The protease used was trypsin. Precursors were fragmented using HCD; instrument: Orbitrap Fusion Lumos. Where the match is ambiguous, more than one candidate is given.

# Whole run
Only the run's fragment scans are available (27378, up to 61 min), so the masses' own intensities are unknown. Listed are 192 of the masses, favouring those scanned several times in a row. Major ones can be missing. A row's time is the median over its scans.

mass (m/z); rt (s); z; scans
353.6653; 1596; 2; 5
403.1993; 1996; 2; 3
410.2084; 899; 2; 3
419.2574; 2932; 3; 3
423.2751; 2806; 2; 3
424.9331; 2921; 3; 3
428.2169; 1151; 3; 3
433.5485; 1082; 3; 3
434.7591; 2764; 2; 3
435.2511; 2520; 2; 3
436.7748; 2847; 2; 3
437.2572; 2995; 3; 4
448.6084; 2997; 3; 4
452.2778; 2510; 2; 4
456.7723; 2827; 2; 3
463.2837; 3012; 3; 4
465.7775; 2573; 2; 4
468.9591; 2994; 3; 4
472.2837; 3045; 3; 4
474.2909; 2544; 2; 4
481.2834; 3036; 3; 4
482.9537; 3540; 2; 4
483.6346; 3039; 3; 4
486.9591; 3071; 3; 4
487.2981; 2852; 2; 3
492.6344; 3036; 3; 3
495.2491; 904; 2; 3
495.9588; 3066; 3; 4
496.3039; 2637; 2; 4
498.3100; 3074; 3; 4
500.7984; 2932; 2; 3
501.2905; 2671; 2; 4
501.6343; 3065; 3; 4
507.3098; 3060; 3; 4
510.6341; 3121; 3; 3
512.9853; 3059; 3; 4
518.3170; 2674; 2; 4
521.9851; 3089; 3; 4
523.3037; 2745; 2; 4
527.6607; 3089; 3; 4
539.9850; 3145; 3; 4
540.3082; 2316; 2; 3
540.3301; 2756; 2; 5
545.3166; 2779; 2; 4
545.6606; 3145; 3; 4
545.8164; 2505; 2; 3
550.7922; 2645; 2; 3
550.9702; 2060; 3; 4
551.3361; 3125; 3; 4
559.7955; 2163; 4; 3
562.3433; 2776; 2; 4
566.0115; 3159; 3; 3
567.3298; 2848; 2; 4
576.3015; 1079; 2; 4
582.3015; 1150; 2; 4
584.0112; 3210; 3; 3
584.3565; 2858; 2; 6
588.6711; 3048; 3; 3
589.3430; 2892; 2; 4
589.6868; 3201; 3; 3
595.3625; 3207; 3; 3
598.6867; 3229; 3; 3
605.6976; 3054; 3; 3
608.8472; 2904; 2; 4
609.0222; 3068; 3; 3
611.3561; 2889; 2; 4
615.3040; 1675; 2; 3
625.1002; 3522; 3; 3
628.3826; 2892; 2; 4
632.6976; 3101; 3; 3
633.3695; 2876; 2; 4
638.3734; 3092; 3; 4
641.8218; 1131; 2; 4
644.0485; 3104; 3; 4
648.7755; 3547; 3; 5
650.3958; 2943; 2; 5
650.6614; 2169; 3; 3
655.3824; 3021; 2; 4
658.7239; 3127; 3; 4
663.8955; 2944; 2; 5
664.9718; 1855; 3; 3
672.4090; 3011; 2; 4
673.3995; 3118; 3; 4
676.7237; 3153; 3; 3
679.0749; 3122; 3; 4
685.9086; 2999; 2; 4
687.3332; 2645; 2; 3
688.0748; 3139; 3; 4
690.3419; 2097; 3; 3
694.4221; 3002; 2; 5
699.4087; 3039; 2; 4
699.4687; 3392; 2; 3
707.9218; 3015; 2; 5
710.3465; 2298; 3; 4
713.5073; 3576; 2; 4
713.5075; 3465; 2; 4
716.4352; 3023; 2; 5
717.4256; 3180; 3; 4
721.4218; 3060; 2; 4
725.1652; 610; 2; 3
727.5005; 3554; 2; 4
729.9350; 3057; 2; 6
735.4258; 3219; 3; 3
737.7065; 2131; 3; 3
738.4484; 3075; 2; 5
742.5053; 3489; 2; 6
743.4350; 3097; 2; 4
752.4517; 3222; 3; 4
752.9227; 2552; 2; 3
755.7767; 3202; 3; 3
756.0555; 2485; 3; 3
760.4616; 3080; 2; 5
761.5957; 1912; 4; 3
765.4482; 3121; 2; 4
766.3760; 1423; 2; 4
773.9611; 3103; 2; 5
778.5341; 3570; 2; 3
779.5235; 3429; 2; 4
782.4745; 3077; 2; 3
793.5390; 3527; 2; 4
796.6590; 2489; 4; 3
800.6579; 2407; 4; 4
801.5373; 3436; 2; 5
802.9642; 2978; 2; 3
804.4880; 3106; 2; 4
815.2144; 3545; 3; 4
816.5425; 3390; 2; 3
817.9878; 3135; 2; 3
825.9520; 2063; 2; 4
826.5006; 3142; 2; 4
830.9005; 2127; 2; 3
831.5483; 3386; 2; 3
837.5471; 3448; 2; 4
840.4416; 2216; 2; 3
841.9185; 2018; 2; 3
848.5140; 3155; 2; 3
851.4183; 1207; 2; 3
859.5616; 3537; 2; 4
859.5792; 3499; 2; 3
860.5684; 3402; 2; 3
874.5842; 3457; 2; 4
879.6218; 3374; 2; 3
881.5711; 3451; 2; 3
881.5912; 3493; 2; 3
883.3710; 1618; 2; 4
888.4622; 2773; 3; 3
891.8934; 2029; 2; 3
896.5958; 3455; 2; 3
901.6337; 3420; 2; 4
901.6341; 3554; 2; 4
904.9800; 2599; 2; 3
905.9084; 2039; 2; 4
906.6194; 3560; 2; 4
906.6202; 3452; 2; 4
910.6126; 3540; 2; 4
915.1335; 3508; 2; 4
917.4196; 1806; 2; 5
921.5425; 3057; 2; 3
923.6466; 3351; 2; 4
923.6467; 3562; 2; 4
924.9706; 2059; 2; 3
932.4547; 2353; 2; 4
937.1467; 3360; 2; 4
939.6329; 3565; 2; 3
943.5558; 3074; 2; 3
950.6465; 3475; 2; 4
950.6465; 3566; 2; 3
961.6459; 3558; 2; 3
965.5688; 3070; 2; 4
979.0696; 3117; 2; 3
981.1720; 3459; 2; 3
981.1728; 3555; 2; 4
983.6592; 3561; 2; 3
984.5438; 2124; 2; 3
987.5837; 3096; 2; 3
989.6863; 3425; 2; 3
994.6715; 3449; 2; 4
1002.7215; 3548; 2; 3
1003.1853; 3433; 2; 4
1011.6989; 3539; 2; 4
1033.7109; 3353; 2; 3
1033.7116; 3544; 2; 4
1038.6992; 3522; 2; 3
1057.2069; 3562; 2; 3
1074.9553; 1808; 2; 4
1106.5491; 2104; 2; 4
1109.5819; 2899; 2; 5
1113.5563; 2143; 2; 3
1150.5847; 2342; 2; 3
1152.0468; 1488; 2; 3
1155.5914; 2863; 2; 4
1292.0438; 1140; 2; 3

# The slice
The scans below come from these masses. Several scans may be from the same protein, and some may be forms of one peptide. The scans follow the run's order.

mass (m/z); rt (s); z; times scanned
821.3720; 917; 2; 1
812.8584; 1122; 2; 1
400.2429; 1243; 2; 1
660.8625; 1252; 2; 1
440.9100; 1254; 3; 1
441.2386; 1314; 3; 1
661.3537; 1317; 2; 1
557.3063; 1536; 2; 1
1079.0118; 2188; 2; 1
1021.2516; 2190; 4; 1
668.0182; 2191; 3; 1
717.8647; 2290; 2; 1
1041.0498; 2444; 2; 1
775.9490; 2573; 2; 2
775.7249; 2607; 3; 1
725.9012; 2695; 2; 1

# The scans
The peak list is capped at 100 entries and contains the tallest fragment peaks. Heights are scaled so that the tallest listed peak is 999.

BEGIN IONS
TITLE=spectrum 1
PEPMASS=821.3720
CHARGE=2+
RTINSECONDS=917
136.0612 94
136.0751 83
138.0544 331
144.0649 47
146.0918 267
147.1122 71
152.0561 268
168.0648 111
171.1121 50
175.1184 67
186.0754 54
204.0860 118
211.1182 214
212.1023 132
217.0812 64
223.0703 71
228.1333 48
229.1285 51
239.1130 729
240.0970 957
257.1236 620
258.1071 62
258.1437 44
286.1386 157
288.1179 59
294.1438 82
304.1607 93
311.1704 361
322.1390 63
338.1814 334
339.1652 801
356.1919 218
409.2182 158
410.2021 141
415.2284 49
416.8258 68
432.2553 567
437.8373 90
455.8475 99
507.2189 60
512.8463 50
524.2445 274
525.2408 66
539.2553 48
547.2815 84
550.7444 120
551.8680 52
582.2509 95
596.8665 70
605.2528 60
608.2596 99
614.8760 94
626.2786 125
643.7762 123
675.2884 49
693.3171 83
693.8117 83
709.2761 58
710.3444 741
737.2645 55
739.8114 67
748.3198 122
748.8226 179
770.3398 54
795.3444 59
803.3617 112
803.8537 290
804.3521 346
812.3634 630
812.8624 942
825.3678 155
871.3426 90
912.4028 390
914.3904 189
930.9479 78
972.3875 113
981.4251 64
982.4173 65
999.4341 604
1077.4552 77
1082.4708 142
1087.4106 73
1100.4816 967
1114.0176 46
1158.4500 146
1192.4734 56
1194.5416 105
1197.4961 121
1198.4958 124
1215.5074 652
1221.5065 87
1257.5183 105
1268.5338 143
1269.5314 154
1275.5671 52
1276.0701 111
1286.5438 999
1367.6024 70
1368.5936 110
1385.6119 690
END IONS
Best match: QQVADTSSDYDREK
Posterior probability: 99%
Fragment ions: 136.08 (immonium Y) | 147.11 (y1) | 171.11 (int. VA) | 217.08 (int. DT) | 228.13 (int. QV) | 229.13 (a2) | 239.11 (b2-H2O) | 240.10 (b2-NH3) | 257.12 (b2) | 258.14 (y2-H2O) | 286.14 (int. VAD) | 288.12 (int. ADT) | 338.18 (b3-H2O) | 339.17 (b3-NH3) | 356.19 (b3) | 409.22 (b4-H2O) | 410.20 (b4-NH3) | 415.23 (y3-NH3) | 432.26 (y3) | 524.24 (b5-H2O) | 547.28 (y4) | 550.74 (y9++) | 608.26 (y10++) | 626.28 (b6-NH3) | 643.78 (y11++) | 675.29 (b12-NH3++) | 693.32 (y12++) | 710.34 (y5) | 748.32 (b13++) | 748.82 (y13-NH3++) | 812.36 (p-H2O++) | 812.86 (p-NH3++) | 825.37 (y6) | 912.40 (y7) | 914.39 (b9-H2O) | 981.43 (y8-H2O) | 999.43 (y8) | 1082.47 (y9-H2O) | 1100.48 (y9) | 1192.47 (b11-H2O) | 1197.50 (y10-H2O) | 1198.50 (y10-H2O iso1) | 1215.51 (y10) | 1268.53 (y11-H2O) | 1269.53 (y11-H2O iso1) | 1286.54 (y11) | 1367.60 (y12-H2O) | 1368.59 (y12-NH3) | 1385.61 (y12)

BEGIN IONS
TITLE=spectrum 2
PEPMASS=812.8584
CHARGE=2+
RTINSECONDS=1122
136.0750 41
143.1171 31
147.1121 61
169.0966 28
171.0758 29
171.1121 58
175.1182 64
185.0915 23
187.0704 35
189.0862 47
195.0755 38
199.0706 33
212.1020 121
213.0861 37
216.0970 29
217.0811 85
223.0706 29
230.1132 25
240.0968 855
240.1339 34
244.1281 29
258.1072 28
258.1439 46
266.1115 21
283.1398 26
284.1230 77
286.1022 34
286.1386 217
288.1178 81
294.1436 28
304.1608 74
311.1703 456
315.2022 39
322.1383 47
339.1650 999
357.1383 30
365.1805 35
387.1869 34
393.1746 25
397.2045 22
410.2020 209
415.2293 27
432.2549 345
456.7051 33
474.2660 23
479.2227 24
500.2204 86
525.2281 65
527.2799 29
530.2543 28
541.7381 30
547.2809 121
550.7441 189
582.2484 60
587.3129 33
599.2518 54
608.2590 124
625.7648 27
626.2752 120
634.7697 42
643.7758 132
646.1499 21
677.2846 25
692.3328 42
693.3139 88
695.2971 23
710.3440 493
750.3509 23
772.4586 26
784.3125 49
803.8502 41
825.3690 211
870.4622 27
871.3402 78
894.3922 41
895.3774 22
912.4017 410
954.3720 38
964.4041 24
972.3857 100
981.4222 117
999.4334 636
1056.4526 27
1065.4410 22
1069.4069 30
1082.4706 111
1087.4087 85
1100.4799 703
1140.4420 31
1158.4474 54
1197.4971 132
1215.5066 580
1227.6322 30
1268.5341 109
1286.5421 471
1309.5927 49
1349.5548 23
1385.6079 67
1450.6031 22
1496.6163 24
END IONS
Compared with scan 1, the neutral mass is about 17.03 Da lighter. The peaks in common include that scan's y9, y9++, y10, y10++, y11, y11++, y12 and y12++. Moved by the same mass: scan 1's b2 to 240.10, b3 to 339.17.
Best match: [Gln->pyro-Glu]-QQVADTSSDYDREK
Posterior probability: 99%
Fragment ions: 136.08 (immonium Y) | 143.12 (int. VA-CO) | 147.11 (y1) | 171.08 (int. TS-H2O) | 171.11 (int. VA) | 187.07 (int. AD) | 189.09 (int. TS) | 199.07 (int. DT-H2O) | 212.10 (a2) | 217.08 (int. DT) | 223.07 (b2-NH3) | 240.10 (b2) | 258.14 (y2-H2O) | 286.14 (int. VAD) | 288.12 (int. ADT) | 311.17 (a3) | 322.14 (b3-NH3) | 339.17 (b3) | 387.19 (int. VADT) | 393.17 (b4-NH3) | 410.20 (b4) | 415.23 (y3-NH3) | 432.25 (y3) | 456.71 (y7++) | 500.22 (y8++) | 525.23 (b5) | 530.25 (y4-NH3) | 541.74 (y9-H2O++) | 547.28 (y4) | 550.74 (y9++) | 599.25 (y10-H2O++) | 608.26 (y10++) | 626.28 (b6) | 634.77 (y11-H2O++) | 643.78 (y11++) | 692.33 (y5-H2O) | 693.31 (y12++) | 695.30 (b7-H2O) | 710.34 (y5) | 803.85 (p-H2O++) | 825.37 (y6) | 894.39 (y7-H2O) | 895.38 (y7-NH3) | 912.40 (y7) | 981.42 (y8-H2O) | 999.43 (y8) | 1082.47 (y9-H2O) | 1100.48 (y9) | 1197.50 (y10-H2O) | 1215.51 (y10) | 1268.53 (y11-H2O) | 1286.54 (y11) | 1349.55 (b12) | 1385.61 (y12)

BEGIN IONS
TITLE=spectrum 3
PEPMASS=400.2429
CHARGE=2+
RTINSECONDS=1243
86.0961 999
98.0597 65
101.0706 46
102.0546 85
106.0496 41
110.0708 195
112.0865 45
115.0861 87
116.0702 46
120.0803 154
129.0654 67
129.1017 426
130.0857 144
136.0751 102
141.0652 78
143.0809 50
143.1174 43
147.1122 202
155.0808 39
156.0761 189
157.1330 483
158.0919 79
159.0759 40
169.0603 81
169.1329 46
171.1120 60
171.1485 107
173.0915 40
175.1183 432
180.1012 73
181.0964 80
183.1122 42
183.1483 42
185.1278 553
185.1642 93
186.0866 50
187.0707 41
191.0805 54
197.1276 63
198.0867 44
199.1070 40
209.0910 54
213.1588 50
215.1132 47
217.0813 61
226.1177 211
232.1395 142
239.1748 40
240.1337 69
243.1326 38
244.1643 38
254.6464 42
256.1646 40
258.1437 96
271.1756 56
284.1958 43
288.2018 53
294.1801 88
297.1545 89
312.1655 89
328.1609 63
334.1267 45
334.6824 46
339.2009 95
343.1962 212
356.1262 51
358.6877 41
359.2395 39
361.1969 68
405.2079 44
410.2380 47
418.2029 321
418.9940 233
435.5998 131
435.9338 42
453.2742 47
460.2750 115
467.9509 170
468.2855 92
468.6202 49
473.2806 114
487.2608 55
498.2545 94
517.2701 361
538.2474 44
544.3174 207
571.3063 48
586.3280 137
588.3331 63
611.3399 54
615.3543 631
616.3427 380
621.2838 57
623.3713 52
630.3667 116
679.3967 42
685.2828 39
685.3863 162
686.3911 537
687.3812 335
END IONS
Best match: IAAANALR
Posterior probability: 99%
Fragment ions: 86.10 (immonium L/I) | 112.09 (immonium R-NH3) | 157.13 (a2) | 158.09 (y1-NH3) | 175.12 (y1) | 185.13 (b2) | 256.16 (b3) | 271.18 (y2-NH3) | 288.20 (y2) | 328.16 (int. AAAN) | 359.24 (y3) | 473.28 (y4) | 544.32 (y5) | 615.35 (y6) | 686.39 (y7)

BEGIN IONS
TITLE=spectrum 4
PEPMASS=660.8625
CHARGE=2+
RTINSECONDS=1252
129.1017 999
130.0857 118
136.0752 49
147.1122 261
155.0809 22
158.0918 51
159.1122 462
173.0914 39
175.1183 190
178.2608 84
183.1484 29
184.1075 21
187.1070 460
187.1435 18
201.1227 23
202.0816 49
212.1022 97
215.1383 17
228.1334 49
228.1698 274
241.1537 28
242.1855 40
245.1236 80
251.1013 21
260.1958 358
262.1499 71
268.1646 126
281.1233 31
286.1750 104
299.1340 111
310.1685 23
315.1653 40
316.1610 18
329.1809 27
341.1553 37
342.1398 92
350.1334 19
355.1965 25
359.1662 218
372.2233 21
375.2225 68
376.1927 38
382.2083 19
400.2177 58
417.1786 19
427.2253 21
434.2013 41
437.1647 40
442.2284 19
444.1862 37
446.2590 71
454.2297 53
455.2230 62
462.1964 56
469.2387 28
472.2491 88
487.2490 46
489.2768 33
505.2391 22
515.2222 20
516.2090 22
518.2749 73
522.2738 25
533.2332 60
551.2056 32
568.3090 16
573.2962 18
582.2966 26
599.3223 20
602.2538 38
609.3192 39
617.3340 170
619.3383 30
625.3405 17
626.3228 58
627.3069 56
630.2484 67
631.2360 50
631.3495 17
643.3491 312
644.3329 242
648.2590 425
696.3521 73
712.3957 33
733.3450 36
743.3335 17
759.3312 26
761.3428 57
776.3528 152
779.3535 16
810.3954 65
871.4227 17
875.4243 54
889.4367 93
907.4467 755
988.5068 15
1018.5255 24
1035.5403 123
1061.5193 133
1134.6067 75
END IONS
Best match: SVVKPNSYADIK
Posterior probability: 99%
Fragment ions: 129.10 (y1-H2O) | 130.09 (y1-NH3) | 136.08 (immonium Y) | 147.11 (y1) | 159.11 (a2) | 184.11 (int. PN-CO) | 187.11 (b2) | 202.08 (int. NS) | 212.10 (int. PN) | 228.17 (int. VK) | 242.19 (y2-H2O) | 251.10 (int. SY) | 260.20 (y2) | 268.16 (b3-H2O) | 281.12 (int. PNS-H2O) | 286.18 (b3) | 299.13 (int. PNS) | 350.13 (int. YAD) | 375.22 (y3) | 427.23 (int. KPNS) | 437.16 (int. SYAD) | 446.26 (y4) | 454.23 (y8++) | 462.20 (int. PNSY) | 518.27 (y9++) | 533.23 (int. PNSYA) | 609.32 (y5) | 648.26 (int. PNSYAD) | 696.35 (y6) | 712.40 (b7) | 810.40 (y7) | 889.44 (y8-H2O) | 907.45 (y8) | 1018.53 (y9-NH3) | 1035.54 (y9) | 1061.52 (b10) | 1134.61 (y10)

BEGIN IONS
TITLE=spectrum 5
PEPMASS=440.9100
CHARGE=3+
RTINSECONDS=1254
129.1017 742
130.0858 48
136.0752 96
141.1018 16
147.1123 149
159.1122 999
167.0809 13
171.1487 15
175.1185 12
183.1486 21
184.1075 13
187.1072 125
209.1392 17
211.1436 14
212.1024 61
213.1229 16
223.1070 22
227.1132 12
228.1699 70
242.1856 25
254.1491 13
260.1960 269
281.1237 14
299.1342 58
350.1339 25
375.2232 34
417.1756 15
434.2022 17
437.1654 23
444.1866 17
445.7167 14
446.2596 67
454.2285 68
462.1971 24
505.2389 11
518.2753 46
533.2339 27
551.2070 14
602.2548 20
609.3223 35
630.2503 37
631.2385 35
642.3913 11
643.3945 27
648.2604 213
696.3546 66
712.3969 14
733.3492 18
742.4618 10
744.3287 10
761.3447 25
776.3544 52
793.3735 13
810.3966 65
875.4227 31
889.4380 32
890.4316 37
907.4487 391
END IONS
The same neutral mass as scan 4, at another charge and at about the same time. The peaks in common include scan 4's y3, y4, y5, y6, y7, y8, y8++ and y9++.
Best match: SVVKPNSYADIK
Posterior probability: 99%
Fragment ions: 129.10 (y1-H2O) | 130.09 (y1-NH3) | 136.08 (immonium Y) | 147.11 (y1) | 159.11 (a2) | 184.11 (int. PN-CO) | 187.11 (b2) | 212.10 (int. PN) | 228.17 (int. VK) | 242.19 (y2-H2O) | 260.20 (y2) | 281.12 (int. PNS-H2O) | 299.13 (int. PNS) | 350.13 (int. YAD) | 375.22 (y3) | 437.17 (int. SYAD) | 445.72 (y8-NH3++) | 446.26 (y4) | 454.23 (y8++) | 462.20 (int. PNSY) | 518.28 (y9++) | 533.23 (int. PNSYA) | 609.32 (y5) | 648.26 (int. PNSYAD) | 696.35 (y6) | 712.40 (b7) | 793.37 (y7-NH3) | 810.40 (y7) | 889.44 (y8-H2O) | 907.45 (y8)

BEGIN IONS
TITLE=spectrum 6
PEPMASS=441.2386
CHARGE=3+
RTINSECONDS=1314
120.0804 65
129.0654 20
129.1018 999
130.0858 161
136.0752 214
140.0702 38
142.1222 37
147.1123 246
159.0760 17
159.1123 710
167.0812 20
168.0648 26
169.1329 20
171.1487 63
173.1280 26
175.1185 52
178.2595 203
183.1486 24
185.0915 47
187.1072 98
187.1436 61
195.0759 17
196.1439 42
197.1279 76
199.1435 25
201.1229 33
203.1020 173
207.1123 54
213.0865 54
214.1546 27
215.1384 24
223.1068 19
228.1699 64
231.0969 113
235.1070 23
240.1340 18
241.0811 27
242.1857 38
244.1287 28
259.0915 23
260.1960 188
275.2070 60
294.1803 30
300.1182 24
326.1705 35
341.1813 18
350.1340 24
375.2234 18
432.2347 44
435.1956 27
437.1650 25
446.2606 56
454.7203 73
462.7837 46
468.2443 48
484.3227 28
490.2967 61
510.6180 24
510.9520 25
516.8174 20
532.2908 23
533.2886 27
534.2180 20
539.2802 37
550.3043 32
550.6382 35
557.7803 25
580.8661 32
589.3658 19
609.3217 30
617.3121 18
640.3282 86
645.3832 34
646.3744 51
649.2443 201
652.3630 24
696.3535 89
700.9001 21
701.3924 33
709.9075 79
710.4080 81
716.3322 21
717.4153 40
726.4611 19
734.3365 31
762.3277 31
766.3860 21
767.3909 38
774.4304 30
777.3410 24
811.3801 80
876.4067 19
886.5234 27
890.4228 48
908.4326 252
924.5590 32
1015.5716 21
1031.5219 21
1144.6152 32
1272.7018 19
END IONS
Against scan 4, the neutral mass is about 0.98 Da heavier. Recurring here: that scan's b2, y1, y2, y3, y4, y5 and y6. Moved by the same mass, divided by the ion's charge: that scan's y7 to 811.38, y8 to 908.43, y8++ to 454.72.
Best match: SVVKPN[Deamidated]SYADIK
Posterior probability: 99%
Fragment ions: 129.10 (y1-H2O) | 130.09 (y1-NH3) | 136.08 (immonium Y) | 147.11 (y1) | 159.11 (a2) | 187.11 (b2) | 242.19 (y2-H2O) | 260.20 (y2) | 300.12 (int. PN[Deamidated]S) | 341.18 (int. KPN[Deamidated]) | 350.13 (int. YAD) | 375.22 (y3) | 437.17 (int. N[Deamidated]SYA) | 446.26 (y4) | 454.72 (y8++) | 534.22 (int. PN[Deamidated]SYA) | 609.32 (y5) | 649.24 (int. PN[Deamidated]SYAD) | 696.35 (y6) | 811.38 (y7) | 890.42 (y8-H2O) | 908.43 (y8)

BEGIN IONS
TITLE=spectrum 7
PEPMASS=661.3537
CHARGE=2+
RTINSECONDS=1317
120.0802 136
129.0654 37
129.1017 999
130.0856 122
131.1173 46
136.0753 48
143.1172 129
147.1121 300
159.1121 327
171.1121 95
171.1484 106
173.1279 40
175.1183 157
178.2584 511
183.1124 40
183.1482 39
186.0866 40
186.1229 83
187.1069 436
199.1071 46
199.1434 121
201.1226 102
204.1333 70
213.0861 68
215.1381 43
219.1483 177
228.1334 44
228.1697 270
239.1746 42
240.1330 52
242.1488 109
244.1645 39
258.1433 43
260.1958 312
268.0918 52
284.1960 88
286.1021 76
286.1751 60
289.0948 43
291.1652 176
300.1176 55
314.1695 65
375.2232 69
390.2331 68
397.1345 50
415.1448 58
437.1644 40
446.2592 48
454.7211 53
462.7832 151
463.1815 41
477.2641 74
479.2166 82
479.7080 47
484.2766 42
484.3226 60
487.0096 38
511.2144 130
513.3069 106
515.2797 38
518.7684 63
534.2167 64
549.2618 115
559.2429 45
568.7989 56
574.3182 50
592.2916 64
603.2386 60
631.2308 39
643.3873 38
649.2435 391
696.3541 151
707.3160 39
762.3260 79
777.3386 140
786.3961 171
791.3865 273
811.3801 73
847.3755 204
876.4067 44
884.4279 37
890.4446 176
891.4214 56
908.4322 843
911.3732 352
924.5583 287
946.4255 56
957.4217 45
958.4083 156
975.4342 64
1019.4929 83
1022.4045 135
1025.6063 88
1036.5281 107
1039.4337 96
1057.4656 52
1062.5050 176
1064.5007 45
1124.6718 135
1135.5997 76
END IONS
The same neutral mass as scan 6, in a different charge state and at about the same time. Recurring here: scan 6's y1, y2, y3, y4, y6, y7, y8 and y8++.
Best match: SVVKPN[Deamidated]SYADIK
Posterior probability: 98%
Fragment ions: 129.10 (y1-H2O) | 130.09 (y1-NH3) | 136.08 (immonium Y) | 147.11 (y1) | 159.11 (a2) | 187.11 (b2) | 260.20 (y2) | 286.18 (b3) | 300.12 (int. PN[Deamidated]S) | 375.22 (y3) | 437.16 (int. N[Deamidated]SYA) | 446.26 (y4) | 454.72 (y8++) | 463.18 (int. PN[Deamidated]SY) | 518.77 (y9++) | 534.22 (int. PN[Deamidated]SYA) | 592.29 (y5-NH3) | 649.24 (int. PN[Deamidated]SYAD) | 696.35 (y6) | 811.38 (y7) | 908.43 (y8) | 1019.49 (y9-NH3) | 1036.53 (y9) | 1062.51 (b10) | 1135.60 (y10)

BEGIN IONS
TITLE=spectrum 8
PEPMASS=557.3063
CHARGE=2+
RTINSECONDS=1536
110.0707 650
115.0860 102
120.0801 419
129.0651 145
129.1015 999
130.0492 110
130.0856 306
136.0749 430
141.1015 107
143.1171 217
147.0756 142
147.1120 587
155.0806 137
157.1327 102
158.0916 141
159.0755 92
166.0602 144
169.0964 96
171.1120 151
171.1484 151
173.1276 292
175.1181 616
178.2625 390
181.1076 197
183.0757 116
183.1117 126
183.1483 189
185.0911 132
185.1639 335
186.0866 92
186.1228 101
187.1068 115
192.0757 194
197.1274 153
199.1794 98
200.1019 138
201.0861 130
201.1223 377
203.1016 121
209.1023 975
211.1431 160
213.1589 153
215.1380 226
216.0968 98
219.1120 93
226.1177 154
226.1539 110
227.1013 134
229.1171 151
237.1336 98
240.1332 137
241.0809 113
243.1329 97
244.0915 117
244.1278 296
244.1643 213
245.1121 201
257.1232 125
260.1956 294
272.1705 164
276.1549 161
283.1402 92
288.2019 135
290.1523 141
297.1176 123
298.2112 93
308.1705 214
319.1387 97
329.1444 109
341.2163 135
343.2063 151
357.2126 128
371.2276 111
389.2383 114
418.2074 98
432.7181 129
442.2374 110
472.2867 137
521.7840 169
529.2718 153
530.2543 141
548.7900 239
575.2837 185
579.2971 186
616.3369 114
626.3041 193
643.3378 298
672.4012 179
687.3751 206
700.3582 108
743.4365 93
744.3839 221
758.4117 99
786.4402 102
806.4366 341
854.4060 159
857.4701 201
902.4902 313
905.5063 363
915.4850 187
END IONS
Best match: AHVGNFVELK
Posterior probability: 99%
Fragment ions: 110.07 (immonium H) | 120.08 (immonium F) | 129.10 (y1-H2O) | 130.09 (y1-NH3) | 147.11 (y1) | 181.11 (a2) | 209.10 (b2) | 260.20 (y2) | 308.17 (b3) | 319.14 (int. GNF) | 371.23 (y3-H2O) | 389.24 (y3) | 418.21 (int. VGNF) | 521.78 (y9++) | 548.79 (p-NH3++) | 626.30 (b6) | 806.44 (y7) | 854.41 (b8) | 905.51 (y8)

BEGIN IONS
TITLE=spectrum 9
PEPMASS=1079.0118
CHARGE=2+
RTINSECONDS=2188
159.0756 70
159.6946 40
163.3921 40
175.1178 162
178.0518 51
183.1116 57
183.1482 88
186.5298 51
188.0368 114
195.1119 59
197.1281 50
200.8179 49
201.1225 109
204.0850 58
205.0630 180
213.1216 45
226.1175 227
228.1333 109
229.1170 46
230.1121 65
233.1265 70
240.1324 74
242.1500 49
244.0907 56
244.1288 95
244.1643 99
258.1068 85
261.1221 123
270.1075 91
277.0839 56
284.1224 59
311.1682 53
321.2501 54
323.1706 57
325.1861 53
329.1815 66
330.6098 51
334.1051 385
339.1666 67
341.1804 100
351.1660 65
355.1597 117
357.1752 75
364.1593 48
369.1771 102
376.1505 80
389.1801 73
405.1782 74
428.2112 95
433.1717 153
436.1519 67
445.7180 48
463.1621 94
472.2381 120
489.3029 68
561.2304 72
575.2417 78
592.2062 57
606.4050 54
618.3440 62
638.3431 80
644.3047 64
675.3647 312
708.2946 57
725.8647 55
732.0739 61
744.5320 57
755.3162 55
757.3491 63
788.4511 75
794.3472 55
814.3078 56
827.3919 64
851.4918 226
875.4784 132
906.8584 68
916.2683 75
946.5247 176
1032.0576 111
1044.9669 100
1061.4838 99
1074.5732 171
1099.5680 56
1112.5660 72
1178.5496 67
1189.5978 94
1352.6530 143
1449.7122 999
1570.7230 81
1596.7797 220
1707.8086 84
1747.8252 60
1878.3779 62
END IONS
Best match: GM[Oxidation]EVQFPYDQASIGEAGTLK
Posterior probability: 99%
Fragment ions: 205.06 (b2) | 230.11 (int. AGT) | 258.11 (int. GEA) | 270.11 (b3-CH4SO) | 329.18 (int. ASIG) | 334.11 (b3) | 339.17 (int. EVQ-H2O) | 357.18 (int. EVQ) | 369.18 (b4-CH4SO) | 376.15 (int. M[Oxidation]EV) | 405.18 (a4) | 433.17 (b4) | 489.30 (y5) | 561.23 (b5) | 575.24 (int. PYDQA) | 618.34 (y6) | 644.30 (b6-CH4SO) | 675.36 (y7) | 708.29 (b6) | 788.45 (y8) | 875.48 (y9) | 946.52 (y10) | 1074.57 (y11) | 1189.60 (y12) | 1352.65 (y13) | 1449.71 (y14) | 1596.78 (y15) | 1707.81 (y16-NH3)

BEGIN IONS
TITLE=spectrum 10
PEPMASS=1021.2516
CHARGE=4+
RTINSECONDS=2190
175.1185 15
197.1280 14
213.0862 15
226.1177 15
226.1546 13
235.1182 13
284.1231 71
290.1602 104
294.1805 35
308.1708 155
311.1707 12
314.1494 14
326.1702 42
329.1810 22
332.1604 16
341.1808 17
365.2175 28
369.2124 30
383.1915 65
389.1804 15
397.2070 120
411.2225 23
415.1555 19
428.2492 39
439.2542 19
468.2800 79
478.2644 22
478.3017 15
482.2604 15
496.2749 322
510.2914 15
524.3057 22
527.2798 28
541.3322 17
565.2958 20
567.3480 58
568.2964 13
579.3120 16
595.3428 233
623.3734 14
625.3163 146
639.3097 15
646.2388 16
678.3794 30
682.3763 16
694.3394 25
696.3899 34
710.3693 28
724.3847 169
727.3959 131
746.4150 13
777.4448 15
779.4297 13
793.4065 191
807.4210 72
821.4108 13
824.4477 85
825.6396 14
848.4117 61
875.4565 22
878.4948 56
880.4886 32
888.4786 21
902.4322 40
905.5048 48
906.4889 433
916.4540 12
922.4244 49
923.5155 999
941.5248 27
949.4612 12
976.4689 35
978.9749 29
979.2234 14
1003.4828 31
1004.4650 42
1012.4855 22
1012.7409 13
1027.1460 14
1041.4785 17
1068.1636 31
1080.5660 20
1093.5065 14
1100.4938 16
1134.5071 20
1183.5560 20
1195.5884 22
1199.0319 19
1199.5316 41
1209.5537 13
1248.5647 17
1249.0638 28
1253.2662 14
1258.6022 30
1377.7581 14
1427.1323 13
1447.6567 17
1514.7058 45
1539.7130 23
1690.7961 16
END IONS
Best match: GIHPDLIEKPKDELVEADYDERHADDAEPFSALAFK at M+1
Posterior probability: 90%
Fragment ions: 290.16 (b3-H2O) | 294.18 (y2) | 308.17 (b3) | 365.22 (y3) | 478.30 (y4) | 746.42 (b7) | 875.46 (b8) | 880.49 (y8) | 902.43 (y16++) | 1041.48 (y18++) | 1080.57 (y10) | 1134.51 (y20++) | 1195.59 (y11) | 1199.03 (y21++) | 1199.53 (y21++ iso1) | 1248.56 (y22++) | 1249.06 (y22++ iso1) | 1258.60 (y33+++) | 1427.13 (y25++) | 1539.71 (y27++)

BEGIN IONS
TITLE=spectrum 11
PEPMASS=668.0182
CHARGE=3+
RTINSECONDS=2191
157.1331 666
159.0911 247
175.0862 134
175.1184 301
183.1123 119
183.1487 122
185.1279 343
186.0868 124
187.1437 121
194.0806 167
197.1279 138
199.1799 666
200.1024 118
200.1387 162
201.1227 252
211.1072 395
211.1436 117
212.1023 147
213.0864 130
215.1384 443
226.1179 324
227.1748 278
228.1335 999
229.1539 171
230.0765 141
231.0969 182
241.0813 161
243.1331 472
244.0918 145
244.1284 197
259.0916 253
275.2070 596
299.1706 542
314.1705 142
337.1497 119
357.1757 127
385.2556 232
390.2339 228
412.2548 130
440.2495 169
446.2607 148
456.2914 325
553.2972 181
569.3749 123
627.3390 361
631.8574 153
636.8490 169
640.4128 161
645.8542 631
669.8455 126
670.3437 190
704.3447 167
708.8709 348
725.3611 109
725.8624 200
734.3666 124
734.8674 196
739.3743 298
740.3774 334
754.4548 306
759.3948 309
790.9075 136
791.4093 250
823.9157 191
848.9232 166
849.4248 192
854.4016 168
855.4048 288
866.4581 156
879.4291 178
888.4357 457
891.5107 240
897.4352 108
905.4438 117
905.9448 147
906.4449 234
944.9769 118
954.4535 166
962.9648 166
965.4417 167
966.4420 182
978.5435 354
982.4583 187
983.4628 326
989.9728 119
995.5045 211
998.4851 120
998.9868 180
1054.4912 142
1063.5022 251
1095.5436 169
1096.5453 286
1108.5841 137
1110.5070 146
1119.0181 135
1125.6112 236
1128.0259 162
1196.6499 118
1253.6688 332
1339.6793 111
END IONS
Best match: ILEETYGAFSHNAIAPLR
Posterior probability: 99%
Fragment ions: 175.12 (y1) | 199.18 (a2) | 227.17 (b2) | 385.26 (y3) | 446.26 (y8++) | 456.29 (y4) | 569.37 (y5) | 627.34 (y12++) | 640.41 (y6) | 708.87 (y13++) | 754.45 (y7) | 759.39 (y14++) | 823.92 (y15++) | 848.92 (b16-H2O++) | 849.42 (b16-H2O++ iso1) | 879.43 (y16-H2O++) | 888.44 (y16++) | 891.51 (y8) | 905.94 (b17-NH3++) | 906.44 (b17-NH3++ iso1) | 944.98 (y17++) | 978.54 (y9) | 1108.58 (y10-NH3) | 1125.61 (y10) | 1196.65 (y11) | 1253.67 (y12)
Probable co-eluting peptide: VQALEEANNDLENKIQDWYDKK, 4+, precursor 666.58. Ions: 228.13 (b2) | 275.21 (y2) | 299.17 (b3) | 390.23 (y3) | 412.25 (b4) | 553.30 (y4) | 739.37 (y5) | 854.40 (y6) | 982.46 (y7) | 1095.54 (y8)

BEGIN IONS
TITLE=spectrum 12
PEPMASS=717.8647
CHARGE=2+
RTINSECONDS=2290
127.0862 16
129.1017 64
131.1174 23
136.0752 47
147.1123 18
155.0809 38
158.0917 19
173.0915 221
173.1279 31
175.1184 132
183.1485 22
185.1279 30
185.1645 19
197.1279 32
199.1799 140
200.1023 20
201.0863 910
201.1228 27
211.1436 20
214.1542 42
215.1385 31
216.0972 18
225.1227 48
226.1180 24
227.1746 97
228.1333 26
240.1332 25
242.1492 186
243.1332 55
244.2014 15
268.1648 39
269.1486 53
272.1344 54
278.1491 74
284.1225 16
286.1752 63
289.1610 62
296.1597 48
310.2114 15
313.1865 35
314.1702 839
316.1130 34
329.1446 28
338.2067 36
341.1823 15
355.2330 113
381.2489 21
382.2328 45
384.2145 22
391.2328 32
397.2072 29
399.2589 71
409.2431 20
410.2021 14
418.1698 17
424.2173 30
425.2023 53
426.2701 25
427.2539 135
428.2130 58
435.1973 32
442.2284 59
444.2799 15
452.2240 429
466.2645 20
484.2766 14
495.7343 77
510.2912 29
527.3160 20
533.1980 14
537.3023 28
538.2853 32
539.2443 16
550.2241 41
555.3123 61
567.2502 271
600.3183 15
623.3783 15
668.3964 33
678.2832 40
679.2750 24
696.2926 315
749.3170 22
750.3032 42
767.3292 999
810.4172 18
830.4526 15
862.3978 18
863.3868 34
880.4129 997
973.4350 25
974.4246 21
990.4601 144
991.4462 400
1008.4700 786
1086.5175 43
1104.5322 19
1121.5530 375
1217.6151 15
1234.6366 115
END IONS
Best match: AELLQLAEDYNR
Posterior probability: 99%
Fragment ions: 136.08 (immonium Y) | 158.09 (y1-NH3) | 173.09 (a2) | 175.12 (y1) | 185.13 (int. LA) | 199.18 (int. LL-CO) | 201.09 (b2) | 214.15 (int. LQ-CO) | 215.14 (int. EL-CO) | 225.12 (int. EL-H2O) | 227.17 (int. LL) | 242.15 (int. LQ) | 243.13 (int. EL) | 272.13 (y2-NH3) | 286.18 (a3) | 289.16 (y2) | 296.16 (b3-H2O) | 313.19 (int. QLA) | 314.17 (b3) | 316.11 (int. AED) | 355.23 (int. LLQ) | 399.26 (a4) | 409.24 (b4-H2O) | 426.27 (int. LQLA) | 427.25 (b4) | 435.20 (y3-NH3) | 442.23 (int. QLAE) | 452.22 (y3) | 484.28 (int. ELLQ) | 495.73 (y8-H2O++) | 527.32 (a5) | 537.30 (b5-H2O) | 538.29 (b5-NH3) | 550.22 (y4-NH3) | 555.31 (b5) | 567.25 (y4) | 668.40 (b6) | 678.28 (y5-H2O) | 696.29 (y5) | 749.32 (y6-H2O) | 750.30 (y6-NH3) | 767.33 (y6) | 862.40 (y7-H2O) | 863.39 (y7-NH3) | 880.41 (y7) | 990.46 (y8-H2O) | 991.45 (y8-NH3) | 1008.47 (y8) | 1104.53 (y9-NH3) | 1121.55 (y9) | 1217.62 (y10-NH3) | 1234.64 (y10)

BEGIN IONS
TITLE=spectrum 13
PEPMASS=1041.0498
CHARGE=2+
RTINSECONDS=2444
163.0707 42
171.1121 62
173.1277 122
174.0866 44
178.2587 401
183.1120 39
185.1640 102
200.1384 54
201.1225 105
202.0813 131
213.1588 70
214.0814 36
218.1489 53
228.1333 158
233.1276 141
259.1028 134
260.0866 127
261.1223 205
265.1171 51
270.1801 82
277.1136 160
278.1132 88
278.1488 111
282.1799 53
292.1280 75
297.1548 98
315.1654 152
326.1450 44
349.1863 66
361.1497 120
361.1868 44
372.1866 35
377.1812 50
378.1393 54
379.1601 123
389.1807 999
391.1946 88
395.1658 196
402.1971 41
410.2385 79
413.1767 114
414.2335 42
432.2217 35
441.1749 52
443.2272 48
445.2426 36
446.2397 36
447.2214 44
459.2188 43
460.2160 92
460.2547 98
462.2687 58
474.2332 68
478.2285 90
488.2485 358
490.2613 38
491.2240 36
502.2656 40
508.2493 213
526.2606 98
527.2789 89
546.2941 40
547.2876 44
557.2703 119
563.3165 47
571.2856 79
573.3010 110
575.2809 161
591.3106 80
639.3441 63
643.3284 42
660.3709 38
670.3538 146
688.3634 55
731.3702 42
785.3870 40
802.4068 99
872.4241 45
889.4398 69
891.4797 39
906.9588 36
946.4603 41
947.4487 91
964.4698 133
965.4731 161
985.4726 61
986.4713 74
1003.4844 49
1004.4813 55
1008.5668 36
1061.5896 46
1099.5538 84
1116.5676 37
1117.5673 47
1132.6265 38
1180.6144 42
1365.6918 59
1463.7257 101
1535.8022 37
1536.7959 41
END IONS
Best match: VAVFEGINAGDKDFSSLIAK
Posterior probability: 90%
Fragment ions: 171.11 (b2) | 200.14 (y2-H2O) | 201.12 (y2-NH3) | 218.15 (y2) | 270.18 (b3) | 546.29 (b5) | 1008.57 (y9) | 1180.61 (y11) | 1365.69 (y13) | 1535.80 (y15) | 1536.80 (y15 iso1)
Probable co-eluting peptide: AGAFC[Carbamidomethyl]LSEDAGLGISSTASLR, 2+, precursor 1042.01. Ions: 891.48 (y9) | 1061.59 (y11) | 1132.63 (y12) | 1463.73 (y15)

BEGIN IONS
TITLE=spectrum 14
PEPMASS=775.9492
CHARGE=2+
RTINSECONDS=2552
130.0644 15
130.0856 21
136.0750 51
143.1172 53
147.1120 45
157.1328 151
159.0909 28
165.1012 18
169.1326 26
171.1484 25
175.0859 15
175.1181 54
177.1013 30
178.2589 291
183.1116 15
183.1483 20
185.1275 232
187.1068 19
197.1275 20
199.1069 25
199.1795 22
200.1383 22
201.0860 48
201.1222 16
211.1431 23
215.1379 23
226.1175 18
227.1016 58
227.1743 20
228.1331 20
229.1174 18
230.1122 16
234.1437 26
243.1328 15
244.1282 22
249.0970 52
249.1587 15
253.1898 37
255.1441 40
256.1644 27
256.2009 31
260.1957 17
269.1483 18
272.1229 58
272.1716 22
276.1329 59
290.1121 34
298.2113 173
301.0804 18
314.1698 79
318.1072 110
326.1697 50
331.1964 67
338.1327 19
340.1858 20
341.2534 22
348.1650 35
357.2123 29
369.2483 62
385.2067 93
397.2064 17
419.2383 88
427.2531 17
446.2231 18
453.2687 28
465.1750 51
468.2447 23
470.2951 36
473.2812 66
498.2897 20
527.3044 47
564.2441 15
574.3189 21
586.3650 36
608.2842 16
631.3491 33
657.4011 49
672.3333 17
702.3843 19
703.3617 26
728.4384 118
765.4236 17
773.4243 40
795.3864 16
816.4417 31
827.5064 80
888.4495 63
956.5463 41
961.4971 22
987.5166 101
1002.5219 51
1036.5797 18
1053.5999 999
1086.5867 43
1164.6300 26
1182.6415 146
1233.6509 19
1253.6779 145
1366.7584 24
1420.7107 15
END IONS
Best match: ALLAEPEVAAIGLGAR
Posterior probability: 99%
Fragment ions: 157.13 (a2) | 175.12 (y1) | 185.13 (b2) | 199.11 (int. EP-CO) | 199.18 (int. LL-CO) | 201.09 (int. AE) | 201.12 (int. EV-CO) | 227.10 (int. EP) | 227.17 (int. LL) | 228.13 (int. GLG) | 229.12 (int. EV) | 256.16 (int. AAI) | 298.21 (b3) | 314.17 (int. LAE) | 326.17 (int. PEV) | 341.25 (a4) | 369.25 (b4) | 397.21 (int. PEVA) | 427.25 (int. LLAE) | 468.24 (int. PEVAA) | 470.30 (a5) | 473.28 (y5) | 498.29 (b5) | 527.30 (y11++) | 586.37 (y6) | 657.40 (y7) | 728.44 (y8) | 827.51 (y9) | 956.55 (y10) | 1036.58 (y11-NH3) | 1053.60 (y11) | 1164.63 (y12-H2O) | 1182.64 (y12) | 1253.68 (y13) | 1366.76 (y14)

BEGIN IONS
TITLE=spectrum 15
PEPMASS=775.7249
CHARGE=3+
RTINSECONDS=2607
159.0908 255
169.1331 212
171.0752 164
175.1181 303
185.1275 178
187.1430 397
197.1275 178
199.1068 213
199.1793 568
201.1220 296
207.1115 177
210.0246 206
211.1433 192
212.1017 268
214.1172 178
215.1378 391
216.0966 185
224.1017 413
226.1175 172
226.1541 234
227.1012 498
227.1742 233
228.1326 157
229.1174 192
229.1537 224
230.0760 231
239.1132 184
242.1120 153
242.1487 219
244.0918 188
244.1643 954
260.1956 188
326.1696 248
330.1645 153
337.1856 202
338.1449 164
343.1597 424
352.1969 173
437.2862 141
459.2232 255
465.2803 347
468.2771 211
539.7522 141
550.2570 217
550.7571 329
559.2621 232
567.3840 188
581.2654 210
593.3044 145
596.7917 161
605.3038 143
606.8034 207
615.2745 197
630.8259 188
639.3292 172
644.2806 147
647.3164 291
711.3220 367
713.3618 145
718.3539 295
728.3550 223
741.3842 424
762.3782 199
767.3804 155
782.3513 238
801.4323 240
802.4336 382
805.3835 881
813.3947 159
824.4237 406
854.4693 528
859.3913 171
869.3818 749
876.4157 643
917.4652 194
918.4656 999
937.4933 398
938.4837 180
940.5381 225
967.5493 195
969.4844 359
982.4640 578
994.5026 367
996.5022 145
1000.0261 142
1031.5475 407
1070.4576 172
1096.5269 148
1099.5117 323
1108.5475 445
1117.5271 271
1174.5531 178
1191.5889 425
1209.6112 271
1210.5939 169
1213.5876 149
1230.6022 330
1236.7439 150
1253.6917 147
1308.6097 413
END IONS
Best match: YAGKDQVNPGSLILSAEM[Oxidation]M[Oxidation]LR
Posterior probability: 90%
Fragment ions: 175.12 (y1) | 207.11 (a2) | 224.10 (int. PGS-H2O) | 242.11 (int. PGS) | 343.16 (int. DQV) | 468.28 (int. PGSLI) | 550.26 (b11-H2O++) | 550.76 (b11-NH3++) | 559.26 (b11++) | 606.80 (b12-H2O++) | 639.33 (y11-H2O++) | 647.32 (y5-CH4SO) | 711.32 (y5) | 718.35 (y6-CH4SO) | 762.38 (b7) | 782.35 (y6) | 805.38 (y7-CH4SO) | 859.39 (b8-NH3) | 869.38 (y7) | 876.42 (b8) | 918.47 (y8-CH4SO) | 982.46 (y8) | 1031.55 (y9-CH4SO) | 1099.51 (b11-H2O) | 1117.53 (b11) | 1191.59 (y10-NH3) | 1213.59 (b12-NH3) | 1230.60 (b12)

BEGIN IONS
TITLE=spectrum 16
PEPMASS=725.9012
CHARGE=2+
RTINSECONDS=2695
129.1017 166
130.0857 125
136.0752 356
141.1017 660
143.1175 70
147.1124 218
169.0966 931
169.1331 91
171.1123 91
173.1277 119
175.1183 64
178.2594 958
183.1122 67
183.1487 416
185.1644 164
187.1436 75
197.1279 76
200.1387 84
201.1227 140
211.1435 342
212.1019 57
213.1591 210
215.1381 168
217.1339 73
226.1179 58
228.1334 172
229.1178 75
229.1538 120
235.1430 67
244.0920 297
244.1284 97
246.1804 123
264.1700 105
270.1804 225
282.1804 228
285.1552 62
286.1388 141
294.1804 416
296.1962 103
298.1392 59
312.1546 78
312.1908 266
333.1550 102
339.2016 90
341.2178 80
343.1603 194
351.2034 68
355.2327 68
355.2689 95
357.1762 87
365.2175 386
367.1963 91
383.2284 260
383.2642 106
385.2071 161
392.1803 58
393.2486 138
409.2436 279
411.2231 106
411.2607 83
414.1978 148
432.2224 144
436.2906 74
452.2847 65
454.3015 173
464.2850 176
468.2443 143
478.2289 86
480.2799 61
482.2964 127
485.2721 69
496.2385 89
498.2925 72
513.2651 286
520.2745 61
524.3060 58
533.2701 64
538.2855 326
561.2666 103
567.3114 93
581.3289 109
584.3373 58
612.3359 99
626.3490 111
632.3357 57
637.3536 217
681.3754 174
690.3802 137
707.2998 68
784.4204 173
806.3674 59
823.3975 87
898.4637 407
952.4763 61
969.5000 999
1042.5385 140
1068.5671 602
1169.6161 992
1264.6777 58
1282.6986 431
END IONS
Best match: APLTVANFVEYVK
Posterior probability: 99%
Fragment ions: 129.10 (y1-H2O) | 130.09 (y1-NH3) | 136.08 (immonium Y) | 141.10 (a2) | 143.12 (int. VA-CO) | 147.11 (y1) | 169.10 (b2) | 171.11 (int. VA) | 173.13 (int. TV-CO) | 183.11 (int. TV-H2O) | 183.15 (int. PL-CO) | 187.14 (int. LT-CO) | 197.13 (int. LT-H2O) | 201.12 (int. TV) | 211.14 (int. PL) | 215.14 (int. LT) | 229.12 (int. VE) | 229.15 (y2-NH3) | 246.18 (y2) | 264.17 (b3-H2O) | 282.18 (b3) | 285.16 (int. VAN) | 294.18 (int. PLT-H2O) | 312.19 (int. PLT) | 333.16 (int. ANF) | 355.23 (a4) | 365.22 (b4-H2O) | 383.23 (b4) | 392.18 (int. VEY) | 409.24 (y3) | 411.26 (int. PLTV) | 432.22 (int. VANF) | 454.30 (a5) | 464.29 (b5-H2O) | 482.30 (b5) | 520.27 (y4-H2O) | 538.29 (y4) | 637.35 (y5) | 681.38 (y12-H2O++) | 690.38 (y12++) | 784.42 (y6) | 898.46 (y7) | 952.48 (y8-NH3) | 969.50 (y8) | 1068.57 (y9) | 1169.62 (y10) | 1282.70 (y11)

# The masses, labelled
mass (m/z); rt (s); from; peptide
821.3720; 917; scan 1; QQVADTSSDYDREK
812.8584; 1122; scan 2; [Gln->pyro-Glu]-QQVADTSSDYDREK
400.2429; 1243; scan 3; IAAANALR
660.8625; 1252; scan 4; SVVKPNSYADIK
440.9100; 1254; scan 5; SVVKPNSYADIK
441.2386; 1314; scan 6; SVVKPN[Deamidated]SYADIK
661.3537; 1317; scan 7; SVVKPN[Deamidated]SYADIK
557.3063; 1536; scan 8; AHVGNFVELK
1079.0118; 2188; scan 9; GM[Oxidation]EVQFPYDQASIGEAGTLK
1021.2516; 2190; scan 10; GIHPDLIEKPKDELVEADYDERHADDAEPFSALAFK at M+1
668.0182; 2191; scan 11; ILEETYGAFSHNAIAPLR
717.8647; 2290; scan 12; AELLQLAEDYNR
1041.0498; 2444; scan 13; VAVFEGINAGDKDFSSLIAK
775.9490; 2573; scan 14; ALLAEPEVAAIGLGAR
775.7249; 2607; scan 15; YAGKDQVNPGSLILSAEM[Oxidation]M[Oxidation]LR
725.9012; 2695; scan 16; APLTVANFVEYVK